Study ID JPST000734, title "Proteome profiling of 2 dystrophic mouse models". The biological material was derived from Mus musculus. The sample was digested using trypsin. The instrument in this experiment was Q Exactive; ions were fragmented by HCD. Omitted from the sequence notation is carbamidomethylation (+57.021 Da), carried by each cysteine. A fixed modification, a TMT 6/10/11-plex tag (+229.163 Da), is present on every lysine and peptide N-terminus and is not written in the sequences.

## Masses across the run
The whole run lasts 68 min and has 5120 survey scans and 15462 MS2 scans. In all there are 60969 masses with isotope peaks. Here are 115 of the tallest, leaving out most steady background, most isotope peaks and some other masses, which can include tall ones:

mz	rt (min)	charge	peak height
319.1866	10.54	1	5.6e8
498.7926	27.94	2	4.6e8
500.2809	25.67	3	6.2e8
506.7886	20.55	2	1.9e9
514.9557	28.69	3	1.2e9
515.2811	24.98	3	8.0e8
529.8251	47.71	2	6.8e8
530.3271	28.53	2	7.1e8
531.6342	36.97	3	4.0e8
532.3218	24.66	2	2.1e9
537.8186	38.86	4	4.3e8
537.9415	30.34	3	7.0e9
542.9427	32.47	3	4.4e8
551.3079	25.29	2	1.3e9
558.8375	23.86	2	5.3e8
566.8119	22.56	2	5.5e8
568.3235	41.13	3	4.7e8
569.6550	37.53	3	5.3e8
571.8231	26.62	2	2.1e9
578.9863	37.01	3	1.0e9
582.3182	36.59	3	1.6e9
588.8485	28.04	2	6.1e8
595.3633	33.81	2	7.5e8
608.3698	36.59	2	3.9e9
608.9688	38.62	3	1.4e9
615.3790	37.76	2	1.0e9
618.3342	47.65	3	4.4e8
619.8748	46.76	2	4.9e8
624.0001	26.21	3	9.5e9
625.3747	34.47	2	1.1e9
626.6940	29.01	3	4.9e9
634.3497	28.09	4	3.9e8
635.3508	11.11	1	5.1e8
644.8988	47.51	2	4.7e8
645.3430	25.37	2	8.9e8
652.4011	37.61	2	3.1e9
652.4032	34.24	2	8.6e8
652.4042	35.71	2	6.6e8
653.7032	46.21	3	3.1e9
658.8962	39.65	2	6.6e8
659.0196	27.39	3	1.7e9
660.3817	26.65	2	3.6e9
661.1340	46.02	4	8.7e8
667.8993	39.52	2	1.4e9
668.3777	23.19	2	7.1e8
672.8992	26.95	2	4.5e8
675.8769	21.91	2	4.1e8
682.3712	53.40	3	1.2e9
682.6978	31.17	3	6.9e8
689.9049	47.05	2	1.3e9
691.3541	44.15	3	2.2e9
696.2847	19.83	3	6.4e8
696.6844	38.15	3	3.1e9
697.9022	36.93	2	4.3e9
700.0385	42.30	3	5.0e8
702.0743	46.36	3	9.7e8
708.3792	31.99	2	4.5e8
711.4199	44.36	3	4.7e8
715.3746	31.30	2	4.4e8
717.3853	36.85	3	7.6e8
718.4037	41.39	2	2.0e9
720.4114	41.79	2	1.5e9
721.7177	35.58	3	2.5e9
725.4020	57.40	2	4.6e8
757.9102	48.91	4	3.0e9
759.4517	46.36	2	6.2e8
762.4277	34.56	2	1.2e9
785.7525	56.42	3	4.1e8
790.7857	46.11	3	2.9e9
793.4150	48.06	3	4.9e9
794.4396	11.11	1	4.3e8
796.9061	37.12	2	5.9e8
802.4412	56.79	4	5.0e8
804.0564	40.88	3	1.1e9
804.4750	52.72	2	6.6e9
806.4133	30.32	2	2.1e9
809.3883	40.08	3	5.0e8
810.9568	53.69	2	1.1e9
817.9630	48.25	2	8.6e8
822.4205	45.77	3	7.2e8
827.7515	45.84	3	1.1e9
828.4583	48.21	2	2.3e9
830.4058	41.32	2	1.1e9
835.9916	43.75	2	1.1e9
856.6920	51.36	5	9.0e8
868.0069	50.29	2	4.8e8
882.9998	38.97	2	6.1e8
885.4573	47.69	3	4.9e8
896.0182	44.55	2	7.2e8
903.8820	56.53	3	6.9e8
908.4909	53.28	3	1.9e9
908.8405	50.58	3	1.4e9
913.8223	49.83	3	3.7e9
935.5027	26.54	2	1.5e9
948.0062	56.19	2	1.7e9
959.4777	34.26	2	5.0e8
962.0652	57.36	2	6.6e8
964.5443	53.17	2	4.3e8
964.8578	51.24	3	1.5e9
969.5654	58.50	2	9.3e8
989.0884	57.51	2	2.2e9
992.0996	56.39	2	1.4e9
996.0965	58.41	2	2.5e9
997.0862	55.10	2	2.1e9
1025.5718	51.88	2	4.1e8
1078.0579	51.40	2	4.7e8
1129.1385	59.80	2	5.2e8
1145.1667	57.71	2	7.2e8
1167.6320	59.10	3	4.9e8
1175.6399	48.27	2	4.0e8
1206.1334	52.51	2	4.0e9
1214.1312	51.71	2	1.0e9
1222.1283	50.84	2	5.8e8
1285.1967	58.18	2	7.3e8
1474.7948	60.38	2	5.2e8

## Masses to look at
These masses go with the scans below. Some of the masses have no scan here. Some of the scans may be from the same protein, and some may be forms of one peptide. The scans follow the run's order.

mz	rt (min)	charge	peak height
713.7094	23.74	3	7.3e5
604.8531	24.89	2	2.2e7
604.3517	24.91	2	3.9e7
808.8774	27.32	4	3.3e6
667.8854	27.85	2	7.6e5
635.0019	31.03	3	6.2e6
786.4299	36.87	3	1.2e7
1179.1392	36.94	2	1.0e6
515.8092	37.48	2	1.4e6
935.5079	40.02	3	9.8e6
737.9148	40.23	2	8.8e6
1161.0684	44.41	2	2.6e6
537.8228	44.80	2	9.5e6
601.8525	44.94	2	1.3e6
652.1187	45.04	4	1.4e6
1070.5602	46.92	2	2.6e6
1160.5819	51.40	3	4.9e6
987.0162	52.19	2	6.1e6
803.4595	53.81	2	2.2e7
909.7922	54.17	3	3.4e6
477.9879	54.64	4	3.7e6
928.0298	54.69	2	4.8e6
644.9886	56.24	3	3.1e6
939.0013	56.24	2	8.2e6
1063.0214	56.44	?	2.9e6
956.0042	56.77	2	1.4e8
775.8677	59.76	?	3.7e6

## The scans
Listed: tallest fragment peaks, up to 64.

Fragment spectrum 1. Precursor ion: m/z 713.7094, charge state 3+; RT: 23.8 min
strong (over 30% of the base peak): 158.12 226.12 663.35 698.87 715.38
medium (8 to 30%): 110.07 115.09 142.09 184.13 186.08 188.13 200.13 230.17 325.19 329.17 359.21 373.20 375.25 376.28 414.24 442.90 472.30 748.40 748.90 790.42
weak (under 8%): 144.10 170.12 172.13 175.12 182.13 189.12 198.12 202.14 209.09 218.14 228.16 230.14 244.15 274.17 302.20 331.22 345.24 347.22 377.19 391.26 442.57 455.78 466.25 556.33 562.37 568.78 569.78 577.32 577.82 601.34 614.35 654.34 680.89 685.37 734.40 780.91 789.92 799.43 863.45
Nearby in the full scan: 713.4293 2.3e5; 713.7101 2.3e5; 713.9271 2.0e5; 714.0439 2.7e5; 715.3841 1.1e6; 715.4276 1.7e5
Proposed peptide: KGHEENGDAVTEPQVA
Probability correct: 0.99
Also possible: none close
Source protein: ATP-binding cassette sub-family F member 2 (Abcf2, Q99LE6)
Explained peaks:
  110.07 immonium H
  189.12 y_2
  230.17 intact tag
  325.19 int(PQV)
  391.26 b_3++
  414.24 y_4
  455.78 b_4++
  577.32 b_6++
  654.34 b_8-H2O++
  663.35 b_8++
  698.87 b_9++
  748.40 b_10++
  748.90 b_10++ isotope
  789.92 b_11-H2O++
  790.42 b_11-H2O++ isotope
  863.45 b_12++

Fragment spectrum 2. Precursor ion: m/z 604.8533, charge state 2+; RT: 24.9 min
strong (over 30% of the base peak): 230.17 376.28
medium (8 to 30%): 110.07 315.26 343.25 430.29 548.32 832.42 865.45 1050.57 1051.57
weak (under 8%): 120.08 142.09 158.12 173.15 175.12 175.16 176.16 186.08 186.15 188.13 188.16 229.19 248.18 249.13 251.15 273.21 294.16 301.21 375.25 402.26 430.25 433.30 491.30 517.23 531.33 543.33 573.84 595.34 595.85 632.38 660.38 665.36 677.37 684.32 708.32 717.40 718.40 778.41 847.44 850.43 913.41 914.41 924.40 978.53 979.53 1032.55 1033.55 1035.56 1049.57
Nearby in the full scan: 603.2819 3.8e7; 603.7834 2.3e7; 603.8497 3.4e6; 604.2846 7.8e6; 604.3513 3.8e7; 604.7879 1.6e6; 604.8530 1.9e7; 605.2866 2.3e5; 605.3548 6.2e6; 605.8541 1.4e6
Proposed peptide: ISTEGDK as its M+1 isotope
Probability correct: 0.99
Also possible: none close
Source protein: Protein phosphatase 1 regulatory subunit 3A (Ppp1r3a, Q99MR9)
Explained peaks:
  230.17 intact tag
  315.26 a_1
  343.25 b_1
  376.28 y_1
  430.29 b_2
  491.30 y_2
  531.33 b_3
  548.32 y_3
  595.34 precursor-H2O++
  595.85 precursor-H2O++ isotope
  632.38 a_4
  660.38 b_4
  677.37 y_4
  717.40 b_5
  718.40 b_5 isotope
  778.41 y_5
  832.42 b_6
  847.44 y_6-H2O
  865.45 y_6

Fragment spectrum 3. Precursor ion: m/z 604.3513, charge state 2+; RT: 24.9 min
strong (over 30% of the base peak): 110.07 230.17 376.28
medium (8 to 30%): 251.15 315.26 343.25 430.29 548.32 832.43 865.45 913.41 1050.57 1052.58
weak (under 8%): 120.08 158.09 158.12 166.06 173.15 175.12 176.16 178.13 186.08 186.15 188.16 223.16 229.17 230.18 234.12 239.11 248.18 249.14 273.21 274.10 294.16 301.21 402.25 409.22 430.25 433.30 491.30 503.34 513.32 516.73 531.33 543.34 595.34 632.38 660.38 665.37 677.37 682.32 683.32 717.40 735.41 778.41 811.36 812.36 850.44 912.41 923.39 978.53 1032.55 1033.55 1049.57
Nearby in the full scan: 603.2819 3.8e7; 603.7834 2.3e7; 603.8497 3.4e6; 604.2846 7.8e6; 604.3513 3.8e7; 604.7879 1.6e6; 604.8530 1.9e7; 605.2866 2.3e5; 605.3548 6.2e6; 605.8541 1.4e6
Proposed peptide: ISTEGDK
Probability correct: 0.99
Also possible: none close
Source protein: Protein phosphatase 1 regulatory subunit 3A (Ppp1r3a, Q99MR9)
Explained peaks:
  230.17 intact tag
  315.26 a_1
  343.25 b_1
  376.28 y_1
  430.29 b_2
  491.30 y_2
  503.34 a_3
  513.32 b_3-H2O
  531.33 b_3
  548.32 y_3
  595.34 precursor-H2O++
  632.38 a_4
  660.38 b_4
  677.37 y_4
  717.40 b_5
  778.41 y_5
  832.43 b_6
  865.45 y_6

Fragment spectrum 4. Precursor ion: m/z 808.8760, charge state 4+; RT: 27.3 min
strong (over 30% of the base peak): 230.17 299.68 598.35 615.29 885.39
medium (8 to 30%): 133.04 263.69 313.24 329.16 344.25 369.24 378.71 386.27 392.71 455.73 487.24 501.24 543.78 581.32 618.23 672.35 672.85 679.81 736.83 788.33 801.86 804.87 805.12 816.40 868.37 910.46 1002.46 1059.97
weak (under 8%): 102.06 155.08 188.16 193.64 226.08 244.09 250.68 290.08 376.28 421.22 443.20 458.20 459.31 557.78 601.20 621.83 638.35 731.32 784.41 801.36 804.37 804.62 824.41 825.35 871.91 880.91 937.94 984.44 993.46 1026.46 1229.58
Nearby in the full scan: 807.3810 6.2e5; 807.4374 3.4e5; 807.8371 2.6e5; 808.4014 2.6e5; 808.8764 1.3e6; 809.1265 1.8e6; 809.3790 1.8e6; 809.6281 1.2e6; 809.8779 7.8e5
Proposed peptide: RPDGEGCIDENECQTKPGICEN[Ammonia-loss]GR
Probability correct: 0.70
Also possible: none of these, 0.30
Source protein: Fibrillin-1 (Fbn1, Q61554), if the peptide is right
Explained peaks:
  102.06 immonium E
  133.04 immonium C(cam)
  155.08 int(PG)
  193.64 b_1++
  226.08 int(EN-H2O)
  230.17 intact tag
  244.09 int(EN)
  290.08 int(EC)
  299.68 b_3++
  329.16 y_3
  386.27 b_1
  392.71 b_5++
  421.22 b_6++
  443.20 y_8++
  458.20 y_4
  459.31 int(TK)
  501.24 b_7++
  557.78 b_8++
  581.32 b_3-NH3
  598.35 b_3
  601.20 y_5-NH3
  615.29 b_9++
  618.23 y_5
  621.83 y_9++
  638.35 b_4-NH3
  672.35 y_10++
  672.85 y_10++ isotope
  679.81 b_10++
  731.32 y_6
  736.83 b_11++
  784.41 b_5
  788.33 y_7
  801.36 b_12++
  801.86 b_12++ isotope
  804.37 precursor-H2O++++
  804.62 precursor-NH3++++
  804.87 precursor-NH3++++ isotope
  805.12 precursor-NH3++++ 2nd isotope
  816.40 y_12++
  824.41 b_6-NH3
  868.37 y_8-NH3
  871.91 y_13-H2O++
  880.91 y_13++
  885.39 y_8
  937.94 y_14++
  984.44 b_7-NH3
  993.46 y_15-H2O++
  1002.46 y_15++
  1059.97 y_16++
  1229.58 b_9

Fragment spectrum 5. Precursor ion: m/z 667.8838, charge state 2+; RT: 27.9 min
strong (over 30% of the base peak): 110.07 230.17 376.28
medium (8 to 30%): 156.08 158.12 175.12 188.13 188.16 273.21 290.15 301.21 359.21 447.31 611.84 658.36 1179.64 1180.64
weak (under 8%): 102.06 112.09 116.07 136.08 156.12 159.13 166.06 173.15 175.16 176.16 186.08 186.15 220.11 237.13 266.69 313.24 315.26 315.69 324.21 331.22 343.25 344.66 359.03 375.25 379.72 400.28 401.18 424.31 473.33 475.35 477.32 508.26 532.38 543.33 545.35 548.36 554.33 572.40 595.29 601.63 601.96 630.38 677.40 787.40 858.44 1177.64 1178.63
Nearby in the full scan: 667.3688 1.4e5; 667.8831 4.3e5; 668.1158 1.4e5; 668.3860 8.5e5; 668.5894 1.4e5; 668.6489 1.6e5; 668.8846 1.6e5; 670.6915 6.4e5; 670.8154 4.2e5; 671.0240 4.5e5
Proposed peptide: AVE[Methyl]DEATK
Probability correct: 0.90
Also possible: none close
Source protein: Talin-1 (Tln1, P26039)
Explained peaks:
  102.06 immonium E
  230.17 intact tag
  273.21 a_1
  301.21 b_1
  376.28 y_1
  400.28 b_2
  477.32 y_2
  543.33 b_3
  548.36 y_3
  658.36 b_4
  677.40 y_4
  787.40 b_5
  858.44 b_6

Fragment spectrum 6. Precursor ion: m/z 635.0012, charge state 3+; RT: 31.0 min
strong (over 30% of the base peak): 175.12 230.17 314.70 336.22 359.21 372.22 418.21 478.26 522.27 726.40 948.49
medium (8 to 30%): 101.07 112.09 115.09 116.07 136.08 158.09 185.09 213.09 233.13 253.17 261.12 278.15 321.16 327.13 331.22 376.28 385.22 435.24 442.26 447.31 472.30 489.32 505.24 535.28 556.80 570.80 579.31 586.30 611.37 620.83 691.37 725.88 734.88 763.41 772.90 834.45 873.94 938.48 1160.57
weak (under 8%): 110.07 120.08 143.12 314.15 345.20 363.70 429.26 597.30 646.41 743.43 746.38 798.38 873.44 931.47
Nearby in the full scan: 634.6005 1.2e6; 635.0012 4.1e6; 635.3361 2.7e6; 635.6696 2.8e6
Proposed peptide: ELRDPDNAQISPYR
Probability correct: 0.99
Also possible: none close
Source protein: Caspase-8 (Casp8, O89110)
Explained peaks:
  101.07 immonium Q
  112.09 immonium R-NH3
  136.08 immonium Y
  158.09 y_1-NH3
  175.12 y_1
  185.09 int(SP)
  213.09 int(DP)
  230.17 intact tag
  233.13 int(PY-CO)
  261.12 int(PY)
  314.15 int(NAQ)
  314.70 b_3++
  321.16 y_2-NH3
  327.13 int(PDN)
  331.22 a_1
  359.21 b_1
  363.70 b_4-NH3++
  372.22 b_4++
  385.22 int(LRD)
  418.21 y_3-NH3
  435.24 y_3
  472.30 b_2
  478.26 b_6++
  505.24 y_4-NH3
  522.27 y_4
  535.28 b_7++
  570.80 b_8++
  611.37 b_3-NH3
  691.37 b_10++
  725.88 b_11-H2O++
  726.40 b_4-NH3
  734.88 b_11++
  743.43 b_4
  746.38 y_6-NH3
  763.41 y_6
  772.90 y_13++
  834.45 y_7
  931.47 y_8-NH3
  938.48 b_6-NH3
  948.49 y_8
  1160.57 y_10

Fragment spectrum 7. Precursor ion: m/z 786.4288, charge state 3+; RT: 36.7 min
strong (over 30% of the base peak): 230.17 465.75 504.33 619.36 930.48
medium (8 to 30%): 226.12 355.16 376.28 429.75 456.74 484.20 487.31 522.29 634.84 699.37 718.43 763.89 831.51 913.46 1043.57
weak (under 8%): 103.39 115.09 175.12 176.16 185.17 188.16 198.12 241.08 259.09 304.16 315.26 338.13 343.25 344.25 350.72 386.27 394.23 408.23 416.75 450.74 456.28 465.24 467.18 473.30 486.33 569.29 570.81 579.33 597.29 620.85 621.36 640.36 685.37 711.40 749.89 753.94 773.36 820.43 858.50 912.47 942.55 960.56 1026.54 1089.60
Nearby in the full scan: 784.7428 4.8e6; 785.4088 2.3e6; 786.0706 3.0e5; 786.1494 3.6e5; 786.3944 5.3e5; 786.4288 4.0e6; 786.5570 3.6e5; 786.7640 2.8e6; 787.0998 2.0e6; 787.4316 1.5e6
Proposed peptide: RSPSASDLPQEELVDQK
Probability correct: 0.99
Also possible: none close
Source protein: Complement factor I (Cfi, Q61129)
Explained peaks:
  198.12 int(PQ-CO)
  226.12 int(PQ)
  230.17 intact tag
  241.08 int(EE-H2O)
  259.09 int(EE)
  355.16 int(PQE)
  376.28 y_1
  386.27 b_1
  408.23 b_6++
  456.28 b_2-NH3
  456.74 b_7-H2O++
  465.75 b_7++
  473.30 b_2
  484.20 int(PQEE)
  486.33 y_2-H2O
  487.31 y_2-NH3
  504.33 y_2
  522.29 b_8++
  570.81 b_9++
  597.29 int(PQEEL)
  619.36 y_3
  634.84 b_10++
  640.36 b_4-NH3
  699.37 b_11++
  711.40 b_5-NH3
  718.43 y_4
  763.89 b_12++
  820.43 b_13++
  831.51 y_5
  912.47 b_7-H2O
  913.46 b_7-NH3
  930.48 b_7
  942.55 y_6-H2O
  960.56 y_6
  1026.54 b_8-NH3
  1043.57 b_8
  1089.60 y_7

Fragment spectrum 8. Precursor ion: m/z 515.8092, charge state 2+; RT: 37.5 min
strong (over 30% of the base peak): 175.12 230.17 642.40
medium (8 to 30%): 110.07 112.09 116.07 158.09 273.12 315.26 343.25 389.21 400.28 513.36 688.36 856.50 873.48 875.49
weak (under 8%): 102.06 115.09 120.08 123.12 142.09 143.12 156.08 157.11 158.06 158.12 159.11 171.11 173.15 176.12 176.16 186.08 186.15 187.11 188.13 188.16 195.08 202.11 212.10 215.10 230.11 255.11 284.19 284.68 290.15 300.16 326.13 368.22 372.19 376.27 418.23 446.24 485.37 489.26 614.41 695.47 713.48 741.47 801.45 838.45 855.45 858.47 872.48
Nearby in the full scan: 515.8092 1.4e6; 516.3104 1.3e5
Proposed peptide: IGLEVDR
Probability correct: 0.99
Also possible: none close
Source protein: YTH domain-containing protein 1 (Ythdc1, E9Q5K9)
Explained peaks:
  102.06 immonium E
  112.09 immonium R-NH3
  143.12 int(GL-CO)
  157.11 y_1-H2O
  158.09 y_1-NH3
  171.11 int(GL)
  175.12 y_1
  187.11 int(VD-CO)
  215.10 int(VD)
  230.17 intact tag
  273.12 y_2-NH3
  290.15 y_2
  300.16 int(GLE)
  315.26 a_1
  343.25 b_1
  372.19 y_3-NH3
  389.21 y_3
  400.28 b_2
  485.37 a_3
  513.36 b_3
  614.41 a_4
  642.40 b_4
  688.36 y_6
  713.48 a_5
  741.47 b_5
  856.50 b_6

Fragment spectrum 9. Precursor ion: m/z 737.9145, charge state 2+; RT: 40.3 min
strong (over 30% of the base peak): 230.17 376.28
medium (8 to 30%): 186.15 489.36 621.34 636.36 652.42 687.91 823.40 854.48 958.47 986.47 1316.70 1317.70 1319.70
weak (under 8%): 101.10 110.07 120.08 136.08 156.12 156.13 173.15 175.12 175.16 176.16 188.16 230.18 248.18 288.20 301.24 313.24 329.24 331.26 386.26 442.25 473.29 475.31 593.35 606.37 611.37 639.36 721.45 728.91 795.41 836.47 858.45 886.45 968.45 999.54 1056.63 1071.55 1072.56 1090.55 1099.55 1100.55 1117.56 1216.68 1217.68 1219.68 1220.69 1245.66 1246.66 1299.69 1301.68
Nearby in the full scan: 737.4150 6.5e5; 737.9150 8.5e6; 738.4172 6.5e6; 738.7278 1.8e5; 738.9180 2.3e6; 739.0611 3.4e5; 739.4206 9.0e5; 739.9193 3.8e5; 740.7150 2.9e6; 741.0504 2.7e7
Proposed peptide: no reliable match

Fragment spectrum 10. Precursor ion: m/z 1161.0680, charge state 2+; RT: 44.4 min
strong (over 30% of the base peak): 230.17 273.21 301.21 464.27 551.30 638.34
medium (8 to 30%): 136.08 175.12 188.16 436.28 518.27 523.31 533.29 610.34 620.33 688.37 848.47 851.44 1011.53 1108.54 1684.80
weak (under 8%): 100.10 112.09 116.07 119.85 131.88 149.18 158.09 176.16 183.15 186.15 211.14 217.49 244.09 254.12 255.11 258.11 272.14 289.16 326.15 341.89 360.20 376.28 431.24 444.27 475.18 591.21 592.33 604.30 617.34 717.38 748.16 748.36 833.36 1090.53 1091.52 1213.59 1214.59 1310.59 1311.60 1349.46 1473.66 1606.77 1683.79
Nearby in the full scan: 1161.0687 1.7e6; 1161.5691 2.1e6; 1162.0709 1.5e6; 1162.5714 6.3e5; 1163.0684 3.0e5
Proposed peptide: AYSSPLYSDQQ[Deamidated]YAVSAANR
Probability correct: 0.75
Also possible: AYSSPLYSDQ[Deamidated]QYAVSAANR, 0.25
Too few site-determining ions to place the modification firmly.
Source protein: SH3 and cysteine-rich domain-containing protein 3 (Stac3, Q8BZ71)
Explained peaks, taking the likeliest candidate:
  112.09 immonium R-NH3
  136.08 immonium Y
  158.09 y_1-NH3
  175.12 y_1
  183.15 int(PL-CO)
  211.14 int(PL)
  230.17 intact tag
  244.09 int(DQ)
  258.11 int(QQ[Deamidated])
  272.14 y_2-NH3
  273.21 a_1
  289.16 y_2
  301.21 b_1
  360.20 y_3
  431.24 y_4
  436.28 a_2
  464.27 b_2
  518.27 y_5
  523.31 a_3
  533.29 b_3-H2O
  551.30 b_3
  610.34 a_4
  617.34 y_6
  620.33 b_4-H2O
  638.34 b_4
  688.37 y_7
  717.38 b_5-H2O
  848.47 b_6
  851.44 y_8
  1011.53 b_7
  1090.53 y_10-H2O
  1091.52 y_10-NH3
  1108.54 y_10
  1213.59 b_9
  1214.59 b_9 isotope
  1310.59 y_12
  1311.60 y_12 isotope
  1473.66 y_13
  1683.79 y_15

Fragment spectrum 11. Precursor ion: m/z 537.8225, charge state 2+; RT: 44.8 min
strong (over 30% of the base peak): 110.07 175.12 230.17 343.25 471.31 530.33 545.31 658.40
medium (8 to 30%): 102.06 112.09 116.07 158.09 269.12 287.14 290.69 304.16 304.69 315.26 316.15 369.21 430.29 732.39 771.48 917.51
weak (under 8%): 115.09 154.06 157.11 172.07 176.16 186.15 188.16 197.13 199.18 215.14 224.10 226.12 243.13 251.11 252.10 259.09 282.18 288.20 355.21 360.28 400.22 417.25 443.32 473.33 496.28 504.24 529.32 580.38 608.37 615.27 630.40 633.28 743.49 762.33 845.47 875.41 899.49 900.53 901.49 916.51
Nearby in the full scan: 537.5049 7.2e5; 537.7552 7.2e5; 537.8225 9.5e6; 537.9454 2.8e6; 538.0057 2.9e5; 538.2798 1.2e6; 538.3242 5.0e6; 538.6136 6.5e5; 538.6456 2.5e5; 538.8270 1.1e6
Proposed peptide: ISDLIER
Probability correct: 0.99
Also possible: none close
Source protein: FK506-binding protein 15 (Fkbp15, Q6P9Q6)
Explained peaks:
  102.06 immonium E
  112.09 immonium R-NH3
  157.11 y_1-H2O
  158.09 y_1-NH3
  175.12 y_1
  215.14 int(IE-CO)
  230.17 intact tag
  243.13 int(IE)
  287.14 y_2-NH3
  304.16 y_2
  315.26 a_1
  316.15 int(SDL)
  343.25 b_1
  400.22 y_3-NH3
  417.25 y_3
  430.29 b_2
  530.33 y_4
  545.31 b_3
  630.40 a_4
  658.40 b_4
  732.39 y_6
  743.49 a_5
  771.48 b_5
  900.53 b_6
Probable co-eluting peptide: IQHELEEAEER [z=3] - b_2 471.31, y_4 504.24, b_3 608.37, y_5 633.28, y_6 762.33, y_7 875.41

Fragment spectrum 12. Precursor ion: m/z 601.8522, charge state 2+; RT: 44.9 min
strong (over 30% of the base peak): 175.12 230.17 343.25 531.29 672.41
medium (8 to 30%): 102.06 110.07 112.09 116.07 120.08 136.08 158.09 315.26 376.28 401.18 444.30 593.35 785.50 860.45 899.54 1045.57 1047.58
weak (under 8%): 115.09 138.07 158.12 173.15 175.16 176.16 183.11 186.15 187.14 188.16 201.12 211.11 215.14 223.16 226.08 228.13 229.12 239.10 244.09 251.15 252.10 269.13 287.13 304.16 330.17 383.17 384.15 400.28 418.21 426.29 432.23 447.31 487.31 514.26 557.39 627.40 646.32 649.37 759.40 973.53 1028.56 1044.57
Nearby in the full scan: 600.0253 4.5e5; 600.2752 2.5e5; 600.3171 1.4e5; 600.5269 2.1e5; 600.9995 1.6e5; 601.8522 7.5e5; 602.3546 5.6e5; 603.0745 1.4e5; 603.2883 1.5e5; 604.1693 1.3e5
Proposed peptide: LTLDINER
Probability correct: 0.99
Also possible: none close
Source protein: Regulator of nonsense transcripts 2 (Upf2, A2AT37)
Explained peaks:
  102.06 immonium E
  112.09 immonium R-NH3
  158.09 y_1-NH3
  175.12 y_1
  187.14 int(TL-CO)
  201.12 int(LD-CO)
  215.14 int(TL)
  226.08 int(NE-H2O)
  228.13 int(IN)
  229.12 int(LD)
  230.17 intact tag
  244.09 int(NE)
  287.13 y_2-NH3
  304.16 y_2
  315.26 a_1
  330.17 int(TLD)
  343.25 b_1
  401.18 y_3-NH3
  418.21 y_3
  426.29 b_2-H2O
  444.30 b_2
  514.26 y_4-NH3
  531.29 y_4
  557.39 b_3
  646.32 y_5
  672.41 b_4
  759.40 y_6
  785.50 b_5
  860.45 y_7
  899.54 b_6

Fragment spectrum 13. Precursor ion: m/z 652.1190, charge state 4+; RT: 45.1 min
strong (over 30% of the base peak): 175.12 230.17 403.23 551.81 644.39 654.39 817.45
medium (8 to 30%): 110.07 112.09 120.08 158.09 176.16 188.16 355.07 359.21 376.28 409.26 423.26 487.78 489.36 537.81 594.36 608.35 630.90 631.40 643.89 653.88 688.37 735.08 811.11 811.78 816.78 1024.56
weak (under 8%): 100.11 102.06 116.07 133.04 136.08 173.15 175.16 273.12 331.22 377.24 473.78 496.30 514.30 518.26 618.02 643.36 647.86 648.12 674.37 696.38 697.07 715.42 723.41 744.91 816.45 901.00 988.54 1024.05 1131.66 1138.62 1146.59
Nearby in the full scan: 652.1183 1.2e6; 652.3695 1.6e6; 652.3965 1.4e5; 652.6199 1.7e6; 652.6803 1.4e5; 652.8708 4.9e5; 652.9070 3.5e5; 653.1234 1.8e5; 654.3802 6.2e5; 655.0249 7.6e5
Proposed peptide: EKEEQICLLKEDLDR
Probability correct: 0.99
Also possible: none close
Source protein: Golgin subfamily A member 4 (Golga4, Q91VW5)
Explained peaks:
  102.06 immonium E
  112.09 immonium R-NH3
  133.04 immonium C(cam)
  158.09 y_1-NH3
  175.12 y_1
  230.17 intact tag
  273.12 y_2-NH3
  331.22 a_1
  359.21 b_1
  403.23 y_3
  423.26 b_3++
  487.78 b_4++
  518.26 y_4
  551.81 b_5++
  608.35 b_6++
  647.86 precursor-NH3++++
  648.12 precursor-NH3++++ isotope
  688.37 b_7++
  715.42 int(LKED)
  735.08 b_12+++
  744.91 b_8++

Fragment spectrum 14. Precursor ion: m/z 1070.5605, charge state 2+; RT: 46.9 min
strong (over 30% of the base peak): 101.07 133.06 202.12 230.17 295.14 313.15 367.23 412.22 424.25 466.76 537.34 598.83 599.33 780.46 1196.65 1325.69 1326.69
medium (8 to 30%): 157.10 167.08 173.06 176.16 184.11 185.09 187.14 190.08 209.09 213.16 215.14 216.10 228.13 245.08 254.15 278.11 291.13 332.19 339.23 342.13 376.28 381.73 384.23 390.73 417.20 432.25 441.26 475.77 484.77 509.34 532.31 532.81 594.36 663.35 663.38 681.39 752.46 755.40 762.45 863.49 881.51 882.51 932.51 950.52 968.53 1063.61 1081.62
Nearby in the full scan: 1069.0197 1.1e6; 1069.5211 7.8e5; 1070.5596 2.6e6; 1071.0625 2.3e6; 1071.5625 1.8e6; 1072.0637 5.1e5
Proposed peptide: HGIGSVTSIDEPSQVITGN
Probability correct: 0.99
Also possible: none close
Source protein: Protein phosphatase 1 regulatory subunit 3A (Ppp1r3a, Q99MR9)
Explained peaks:
  101.07 immonium Q
  133.06 y_1
  157.10 int(PS-CO)
  167.08 int(PS-H2O)
  173.06 y_2-NH3
  185.09 int(PS)
  187.14 int(IT-CO)
  190.08 y_2
  213.16 int(VI)
  215.14 int(IT)
  216.10 int(SQ)
  228.13 int(QV)
  230.17 intact tag
  245.08 int(DE)
  291.13 y_3
  295.14 int(PSQ-H2O)
  313.15 int(PSQ)
  339.23 a_1
  342.13 int(DEP)
  367.23 b_1
  412.22 int(PSQV)
  417.20 int(TSID)
  424.25 b_2
  509.34 a_3
  532.31 b_9-H2O++
  532.81 b_9-H2O++ isotope
  537.34 b_3
  594.36 b_4
  598.83 b_10++
  599.33 b_10++ isotope
  663.35 b_11++
  663.38 b_5-H2O
  681.39 b_5
  752.46 a_6
  755.40 b_13++
  762.45 b_6-H2O
  780.46 b_6
  863.49 b_7-H2O
  881.51 b_7
  882.51 b_7 isotope
  950.52 b_8-H2O
  968.53 b_8
  1063.61 b_9-H2O
  1081.62 b_9
  1196.65 b_10
  1325.69 b_11
  1326.69 b_11 isotope

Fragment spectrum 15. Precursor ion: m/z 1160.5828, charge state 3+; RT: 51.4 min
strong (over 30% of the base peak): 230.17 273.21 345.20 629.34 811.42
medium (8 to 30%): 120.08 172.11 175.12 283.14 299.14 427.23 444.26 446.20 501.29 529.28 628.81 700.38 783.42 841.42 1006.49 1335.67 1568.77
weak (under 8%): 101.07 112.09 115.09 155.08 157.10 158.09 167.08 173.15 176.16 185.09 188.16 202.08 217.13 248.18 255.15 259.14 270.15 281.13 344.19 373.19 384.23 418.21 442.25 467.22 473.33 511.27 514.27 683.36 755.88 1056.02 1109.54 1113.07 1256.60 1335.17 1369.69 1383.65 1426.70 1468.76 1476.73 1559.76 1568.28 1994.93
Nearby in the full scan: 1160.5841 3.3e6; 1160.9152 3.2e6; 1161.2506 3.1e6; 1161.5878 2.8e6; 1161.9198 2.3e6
Proposed peptide: DPSPGQPSNFIVPFQEQAWQRPDGQPATR
Probability correct: 0.99
Also possible: none close
Source protein: Basement membrane-specific heparan sulfate proteoglycan core protein (Hspg2, Q05793)
Explained peaks:
  101.07 immonium Q
  112.09 immonium R-NH3
  120.08 immonium F
  155.08 int(PG)
  157.10 int(PS-CO)
  158.09 y_1-NH3
  167.08 int(PS-H2O)
  175.12 y_1
  185.09 int(PS)
  202.08 int(SN)
  230.17 intact tag
  259.14 y_2-NH3
  270.15 int(PAT)
  281.13 int(PSN-H2O)
  283.14 int(PGQ)
  299.14 int(PSN)
  344.19 int(VPF)
  345.20 b_1
  373.19 int(PFQ)
  427.23 y_4-NH3
  442.25 b_2
  444.26 y_4
  446.20 int(PSNF)
  467.22 int(PSPGQ)
  501.29 a_3
  511.27 b_3-H2O
  529.28 b_3
  629.34 y_6
  683.36 b_5
  755.88 y_13++
  783.42 a_6
  811.42 b_6
  841.42 y_8
  1006.49 y_17++
  1056.02 y_18++
  1109.54 b_9
  1256.60 b_10
  1335.17 y_23++
  1335.67 y_23++ isotope
  1369.69 b_11
  1468.76 b_12
  1559.76 y_28-NH3++
  1568.28 y_28++
  1568.77 y_28++ isotope

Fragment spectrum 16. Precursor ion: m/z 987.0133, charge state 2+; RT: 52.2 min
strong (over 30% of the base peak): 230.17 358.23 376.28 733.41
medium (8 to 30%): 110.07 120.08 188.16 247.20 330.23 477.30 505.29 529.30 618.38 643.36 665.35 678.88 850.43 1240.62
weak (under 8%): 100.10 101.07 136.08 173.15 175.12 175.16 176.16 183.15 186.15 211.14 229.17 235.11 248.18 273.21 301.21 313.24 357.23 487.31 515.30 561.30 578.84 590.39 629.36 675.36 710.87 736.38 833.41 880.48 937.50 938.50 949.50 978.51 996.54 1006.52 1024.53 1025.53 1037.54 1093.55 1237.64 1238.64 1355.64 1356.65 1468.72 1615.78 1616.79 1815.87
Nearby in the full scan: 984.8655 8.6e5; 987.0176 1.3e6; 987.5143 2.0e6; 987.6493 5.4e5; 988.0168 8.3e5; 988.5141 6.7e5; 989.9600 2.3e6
Proposed peptide: QFLDFGSVNACEK
Probability correct: 0.99
Also possible: none close
Source protein: [Pyruvate dehydrogenase (acetyl-transferring)] kinase isozyme 1, mitochondrial (Pdk1, Q8BFP9)
Explained peaks:
  101.07 immonium Q
  120.08 immonium F
  230.17 intact tag
  330.23 a_1
  358.23 b_1
  376.28 y_1
  477.30 a_2
  487.31 y_2-H2O
  505.29 b_2
  590.39 a_3
  618.38 b_3
  665.35 y_3
  733.41 b_4
  736.38 y_4
  833.41 y_5-NH3
  850.43 y_5
  880.48 b_5
  937.50 b_6
  938.50 b_6 isotope
  949.50 y_6
  996.54 a_7
  1006.52 b_7-H2O
  1024.53 b_7
  1025.53 b_7 isotope
  1093.55 y_8
  1237.64 b_9
  1238.64 b_9 isotope
  1240.62 y_9
  1355.64 y_10
  1356.65 y_10 isotope
  1468.72 b_11

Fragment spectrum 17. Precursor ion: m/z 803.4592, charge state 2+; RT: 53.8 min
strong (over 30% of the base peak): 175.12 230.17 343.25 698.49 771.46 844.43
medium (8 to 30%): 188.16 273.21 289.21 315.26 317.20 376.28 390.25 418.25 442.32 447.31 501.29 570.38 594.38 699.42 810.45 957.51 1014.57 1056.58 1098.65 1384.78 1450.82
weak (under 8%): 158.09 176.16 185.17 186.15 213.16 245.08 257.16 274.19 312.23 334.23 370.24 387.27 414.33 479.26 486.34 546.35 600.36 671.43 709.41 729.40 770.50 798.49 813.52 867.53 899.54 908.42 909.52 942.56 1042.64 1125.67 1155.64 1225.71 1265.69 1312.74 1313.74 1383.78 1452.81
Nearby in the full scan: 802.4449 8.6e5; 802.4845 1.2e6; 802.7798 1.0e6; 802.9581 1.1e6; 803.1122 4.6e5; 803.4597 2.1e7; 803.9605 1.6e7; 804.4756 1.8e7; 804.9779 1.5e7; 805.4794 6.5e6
Proposed peptide: STM[Oxidation]VEDLVVLVR
Probability correct: 0.99
Also possible: none close
Source protein: Complement component C8 beta chain (C8b, Q8BH35)
Explained peaks:
  158.09 y_1-NH3
  175.12 y_1
  230.17 intact tag
  257.16 y_2-NH3
  274.19 y_2
  289.21 a_1
  317.20 b_1
  370.24 y_3-NH3
  387.27 y_3
  390.25 a_2
  418.25 b_2
  486.34 y_4
  501.29 b_3-CH4SO
  600.36 b_4-CH4SO
  698.49 y_6
  729.40 b_5-CH4SO
  771.46 precursor-CH4SO++
  813.52 y_7
  844.43 b_6-CH4SO
  908.42 b_6
  942.56 y_8
  957.51 b_7-CH4SO
  1056.58 b_8-CH4SO
  1155.64 b_9-CH4SO
  1225.71 y_11-CH4SO

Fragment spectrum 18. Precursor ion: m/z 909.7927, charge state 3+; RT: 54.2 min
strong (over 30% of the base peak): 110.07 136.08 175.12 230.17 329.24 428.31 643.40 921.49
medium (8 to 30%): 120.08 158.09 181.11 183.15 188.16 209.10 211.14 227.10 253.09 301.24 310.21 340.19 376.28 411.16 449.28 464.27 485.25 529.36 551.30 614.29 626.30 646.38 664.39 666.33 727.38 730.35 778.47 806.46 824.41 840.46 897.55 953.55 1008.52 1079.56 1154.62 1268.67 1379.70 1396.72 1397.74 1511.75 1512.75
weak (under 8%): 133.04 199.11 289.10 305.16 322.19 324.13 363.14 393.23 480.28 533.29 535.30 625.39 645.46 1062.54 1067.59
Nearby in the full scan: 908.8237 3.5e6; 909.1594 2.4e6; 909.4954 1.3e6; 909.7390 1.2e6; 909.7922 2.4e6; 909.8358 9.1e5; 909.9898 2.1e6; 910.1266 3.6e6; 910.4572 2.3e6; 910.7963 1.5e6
Proposed peptide: VVTNYN[Deamidated]SAHDQNSNLLIEYFR
Probability correct: 0.99
Also possible: none close
Source protein: Protein-glutamine gamma-glutamyltransferase 2 (Tgm2, P21981)
Explained peaks:
  110.07 immonium H
  120.08 immonium F
  136.08 immonium Y
  158.09 y_1-NH3
  175.12 y_1
  181.11 int(AH-CO)
  209.10 int(AH)
  230.17 intact tag
  253.09 int(HD)
  301.24 a_1
  305.16 y_2-NH3
  322.19 y_2
  324.13 int(AHD)
  329.24 b_1
  411.16 int(N[Deamidated]SAH)
  428.31 b_2
  485.25 y_3
  529.36 b_3
  614.29 y_4
  625.39 b_4-H2O
  643.40 b_4
  666.33 b_10++
  727.38 y_5
  730.35 b_11++
  778.47 a_5
  806.46 b_5
  840.46 y_6
  921.49 b_6
  953.55 y_7
  1008.52 b_7
  1067.59 y_8
  1079.56 b_8
  1154.62 y_9
  1268.67 y_10
  1379.70 y_11-NH3
  1396.72 y_11
  1511.75 y_12
  1512.75 y_12 isotope

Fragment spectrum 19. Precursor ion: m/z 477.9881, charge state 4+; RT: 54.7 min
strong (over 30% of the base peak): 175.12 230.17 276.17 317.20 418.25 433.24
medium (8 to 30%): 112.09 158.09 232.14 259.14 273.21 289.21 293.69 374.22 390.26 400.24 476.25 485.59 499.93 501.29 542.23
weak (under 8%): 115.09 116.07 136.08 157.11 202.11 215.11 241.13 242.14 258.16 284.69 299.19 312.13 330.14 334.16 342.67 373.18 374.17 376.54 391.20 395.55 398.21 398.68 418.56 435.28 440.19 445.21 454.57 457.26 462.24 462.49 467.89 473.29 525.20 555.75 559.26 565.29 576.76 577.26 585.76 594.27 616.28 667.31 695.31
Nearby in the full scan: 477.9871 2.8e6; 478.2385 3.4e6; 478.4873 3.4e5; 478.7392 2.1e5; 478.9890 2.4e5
Proposed peptide: STM[Oxidation]INYLLGLEDTR with a calcium ion in place of two protons (+37.947 Da); the site is not settled
Probability correct: 0.90
Also possible: none close
Source protein: Isoform 2 of Sarcalumenin (Srl, Q7TQ48-1) (or a close relative)
Explained peaks:
  112.09 immonium R-NH3
  136.08 immonium Y
  157.11 y_1-H2O
  158.09 y_1-NH3
  175.12 y_1
  230.17 intact tag
  258.16 y_2-H2O
  259.14 y_2-NH3
  276.17 y_2
  289.21 a_1
  317.20 b_1
  373.18 y_3-H2O
  374.17 y_3-NH3
  390.26 a_2
  391.20 y_3
  400.24 b_2-H2O
  418.25 b_2
  501.29 b_3-CH4SO
  565.29 b_3
  616.28 y_10++

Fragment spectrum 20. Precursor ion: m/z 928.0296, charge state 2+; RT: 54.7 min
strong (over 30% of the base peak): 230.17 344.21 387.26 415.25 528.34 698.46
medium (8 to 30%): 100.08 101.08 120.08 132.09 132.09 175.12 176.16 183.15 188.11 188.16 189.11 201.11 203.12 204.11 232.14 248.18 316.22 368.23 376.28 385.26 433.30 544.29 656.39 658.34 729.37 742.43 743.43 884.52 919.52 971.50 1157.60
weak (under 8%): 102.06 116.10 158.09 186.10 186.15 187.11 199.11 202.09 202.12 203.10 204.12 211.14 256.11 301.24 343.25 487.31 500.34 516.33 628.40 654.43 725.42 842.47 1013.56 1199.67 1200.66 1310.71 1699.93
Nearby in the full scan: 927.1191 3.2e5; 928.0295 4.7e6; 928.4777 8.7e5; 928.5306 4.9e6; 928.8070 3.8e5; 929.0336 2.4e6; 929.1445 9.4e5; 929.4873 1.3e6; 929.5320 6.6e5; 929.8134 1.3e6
Proposed peptide: NAIQSVEADVLTPIR
Probability correct: 0.99
Also possible: none close
Source protein: Podocan (Podn, Q7TQ62)
Explained peaks:
  158.09 y_1-NH3
  175.12 y_1
  183.15 int(PI-CO)
  187.11 int(SV)
  199.11 int(TP)
  211.14 int(PI)
  230.17 intact tag
  316.22 a_1
  344.21 b_1
  368.23 y_3-NH3
  385.26 y_3
  387.26 a_2
  415.25 b_2
  500.34 a_3
  528.34 b_3
  628.40 a_4
  656.39 b_4
  698.46 y_6
  725.42 b_5-H2O
  743.43 b_5
  884.52 y_8
  919.52 precursor-NH3++
  1013.56 y_9
  1157.60 b_9
  1199.67 y_11
  1200.66 y_11 isotope
  1310.71 y_12-NH3

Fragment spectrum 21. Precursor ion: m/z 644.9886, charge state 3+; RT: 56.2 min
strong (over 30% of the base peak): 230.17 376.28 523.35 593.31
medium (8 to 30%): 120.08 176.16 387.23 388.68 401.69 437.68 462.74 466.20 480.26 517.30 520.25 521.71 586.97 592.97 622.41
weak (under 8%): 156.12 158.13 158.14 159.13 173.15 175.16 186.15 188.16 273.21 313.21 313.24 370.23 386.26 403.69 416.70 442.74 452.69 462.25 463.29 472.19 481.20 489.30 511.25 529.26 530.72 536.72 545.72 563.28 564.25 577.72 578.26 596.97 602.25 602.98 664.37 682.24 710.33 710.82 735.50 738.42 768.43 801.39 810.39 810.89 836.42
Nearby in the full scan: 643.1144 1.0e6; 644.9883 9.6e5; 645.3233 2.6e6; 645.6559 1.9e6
Proposed peptide: M[Oxidation]TFFSDGELVFK with a calcium ion in place of two protons (+37.947 Da); the site is not settled
Probability correct: 0.40
Also possible: none of these, 0.60
Source protein: Isoform 2 of Sarcalumenin (Srl, Q7TQ48-1) (or a close relative), if the peptide is right
Explained peaks:
  120.08 immonium F
  230.17 intact tag
  376.28 y_1
  442.74 y_5-H2O++
  480.26 y_6++
  523.35 y_2
  529.26 y_7-NH3++
  622.41 y_3
  735.50 y_4

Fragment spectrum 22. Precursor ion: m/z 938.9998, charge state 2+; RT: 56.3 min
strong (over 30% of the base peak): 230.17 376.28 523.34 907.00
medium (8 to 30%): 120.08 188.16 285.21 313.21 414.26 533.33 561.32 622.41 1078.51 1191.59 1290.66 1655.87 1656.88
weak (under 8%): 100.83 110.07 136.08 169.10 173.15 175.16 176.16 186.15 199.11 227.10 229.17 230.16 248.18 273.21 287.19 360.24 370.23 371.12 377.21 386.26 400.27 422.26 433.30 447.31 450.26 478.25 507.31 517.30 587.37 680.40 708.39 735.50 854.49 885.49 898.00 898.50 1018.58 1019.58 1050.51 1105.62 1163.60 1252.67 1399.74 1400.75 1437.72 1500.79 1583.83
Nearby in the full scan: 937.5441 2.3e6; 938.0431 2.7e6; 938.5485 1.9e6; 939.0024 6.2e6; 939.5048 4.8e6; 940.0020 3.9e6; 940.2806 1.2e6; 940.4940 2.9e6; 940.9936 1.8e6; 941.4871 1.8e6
Proposed peptide: M[Oxidation]TFFSD[Dehydrated]GELVFK
Probability correct: 0.75
Also possible: M[Oxidation]TFFSDGE[Dehydrated]LVFK, 0.10; M[Oxidation]TFFS[Dehydrated]DGELVFK, 0.05
Too few site-determining ions to place the modification firmly.
Source protein: Isoform 2 of Sarcalumenin (Srl, Q7TQ48-1) (or a close relative)
Explained peaks, taking the likeliest candidate:
  120.08 immonium F
  230.17 intact tag
  371.12 int(SD[Dehydrated]GE)
  376.28 y_1
  377.21 b_1
  414.26 b_2-CH4SO
  450.26 a_2
  478.25 b_2
  523.34 y_2
  561.32 b_3-CH4SO
  622.41 y_3
  708.39 b_4-CH4SO
  735.50 y_4
  907.00 precursor-CH4SO++
  1018.58 y_7
  1019.58 y_7 isotope
  1078.51 b_8-CH4SO
  1105.62 y_8
  1191.59 b_9-CH4SO
  1252.67 y_9
  1290.66 b_10-CH4SO
  1399.74 y_10
  1400.75 y_10 isotope
  1437.72 b_11-CH4SO
  1500.79 y_11

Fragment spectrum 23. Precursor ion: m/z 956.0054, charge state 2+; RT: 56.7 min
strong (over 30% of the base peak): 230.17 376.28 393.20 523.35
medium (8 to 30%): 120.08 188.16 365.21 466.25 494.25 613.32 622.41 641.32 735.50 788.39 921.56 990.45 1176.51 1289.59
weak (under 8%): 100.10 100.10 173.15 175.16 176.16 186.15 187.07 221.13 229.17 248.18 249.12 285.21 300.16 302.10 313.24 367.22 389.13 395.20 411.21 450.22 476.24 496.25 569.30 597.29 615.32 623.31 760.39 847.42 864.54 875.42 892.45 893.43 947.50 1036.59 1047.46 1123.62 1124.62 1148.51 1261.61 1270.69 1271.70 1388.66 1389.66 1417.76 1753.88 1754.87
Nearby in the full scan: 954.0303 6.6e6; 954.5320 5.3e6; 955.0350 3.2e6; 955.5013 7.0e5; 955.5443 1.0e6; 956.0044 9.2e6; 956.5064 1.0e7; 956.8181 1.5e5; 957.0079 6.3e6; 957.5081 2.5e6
Proposed peptide: M[Dioxidation]TFFSDGELVFK
Probability correct: 0.90
Also possible: none close
Source protein: Isoform 2 of Sarcalumenin (Srl, Q7TQ48-1) (or a close relative)
Explained peaks:
  120.08 immonium F
  187.07 int(GE)
  221.13 int(TF-CO)
  230.17 intact tag
  249.12 int(TF)
  300.16 int(GEL)
  302.10 int(DGE)
  365.21 a_1
  376.28 y_1
  389.13 int(SDGE)
  393.20 b_1
  466.25 a_2
  476.24 b_2-H2O
  494.25 b_2
  523.35 y_2
  613.32 a_3
  622.41 y_3
  623.31 b_3-H2O
  641.32 b_3
  735.50 y_4
  760.39 a_4
  788.39 b_4
  847.42 a_5
  864.54 y_5
  875.42 b_5
  921.56 y_6
  990.45 b_6
  1036.59 y_7
  1047.46 b_7
  1123.62 y_8
  1124.62 y_8 isotope
  1148.51 a_8
  1176.51 b_8
  1261.61 a_9
  1270.69 y_9
  1289.59 b_9
  1388.66 b_10
  1389.66 b_10 isotope
  1417.76 y_10

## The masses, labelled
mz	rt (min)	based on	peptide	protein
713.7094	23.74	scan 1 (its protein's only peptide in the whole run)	KGHEENGDAVTEPQVA	Abcf2 (rests on one peptide)
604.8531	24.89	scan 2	ISTEGDK as its M+1 isotope	Ppp1r3a
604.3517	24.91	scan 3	ISTEGDK	Ppp1r3a
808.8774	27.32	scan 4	RPDGEGCIDENECQTKPGICEN[Ammonia-loss]GR (uncertain)	Fbn1, if the peptide is right
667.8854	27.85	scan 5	AVE[Methyl]DEATK	Tln1
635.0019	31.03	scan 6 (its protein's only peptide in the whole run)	ELRDPDNAQISPYR	Casp8 (rests on one peptide)
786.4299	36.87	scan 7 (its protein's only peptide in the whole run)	RSPSASDLPQEELVDQK	Cfi (rests on one peptide)
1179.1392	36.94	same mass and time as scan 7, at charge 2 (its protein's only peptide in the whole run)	RSPSASDLPQEELVDQK	Cfi (rests on one peptide)
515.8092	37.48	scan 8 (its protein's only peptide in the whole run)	IGLEVDR	Ythdc1 (rests on one peptide)
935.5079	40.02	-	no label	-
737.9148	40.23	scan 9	no label	-
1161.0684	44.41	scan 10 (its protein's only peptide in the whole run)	AYSSPLYSDQQ[Deamidated]YAVSAANR (site uncertain)	Stac3 (rests on one peptide)
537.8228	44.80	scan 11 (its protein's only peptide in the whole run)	ISDLIER	Fkbp15 (rests on one peptide)
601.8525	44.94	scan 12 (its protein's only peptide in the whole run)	LTLDINER	Upf2 (rests on one peptide)
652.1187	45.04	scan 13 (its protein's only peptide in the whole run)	EKEEQICLLKEDLDR	Golga4 (rests on one peptide)
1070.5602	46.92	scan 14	HGIGSVTSIDEPSQVITGN	Ppp1r3a
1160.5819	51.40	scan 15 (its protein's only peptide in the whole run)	DPSPGQPSNFIVPFQEQAWQRPDGQPATR	Hspg2 (rests on one peptide)
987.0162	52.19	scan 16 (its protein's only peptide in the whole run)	QFLDFGSVNACEK	Pdk1 (rests on one peptide)
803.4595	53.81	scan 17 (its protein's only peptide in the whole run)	STM[Oxidation]VEDLVVLVR	C8b (rests on one peptide)
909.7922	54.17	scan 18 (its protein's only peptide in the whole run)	VVTNYN[Deamidated]SAHDQNSNLLIEYFR	Tgm2 (rests on one peptide)
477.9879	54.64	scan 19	STM[Oxidation]INYLLGLEDTR + a calcium ion in place of two protons (+37.947 Da) (site open)	Srl (or a close relative)
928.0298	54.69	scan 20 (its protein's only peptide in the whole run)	NAIQSVEADVLTPIR	Podn (rests on one peptide)
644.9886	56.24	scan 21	M[Oxidation]TFFSDGELVFK + a calcium ion in place of two protons (+37.947 Da) (site open) (only a guess)	Srl (or a close relative), if the peptide is right
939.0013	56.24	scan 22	M[Oxidation]TFFSD[Dehydrated]GELVFK (site uncertain)	Srl (or a close relative)
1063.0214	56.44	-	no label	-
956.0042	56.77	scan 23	M[Dioxidation]TFFSDGELVFK	Srl (or a close relative)
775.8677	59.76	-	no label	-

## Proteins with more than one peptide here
- Scans 2, 3 and 14: 2 peptides of Protein phosphatase 1 regulatory subunit 3A (Ppp1r3a, Q99MR9). These scans cover residues 535-541 and 814-832 of its 1089 residues.
- Scans 19, 22 and 23: 2 peptides of Isoform 2 of Sarcalumenin (Srl, Q7TQ48-1). These scans cover residues 544-557 and 795-806 of its 910 residues. Each could also come from a close relative. Scan 21 may belong here too.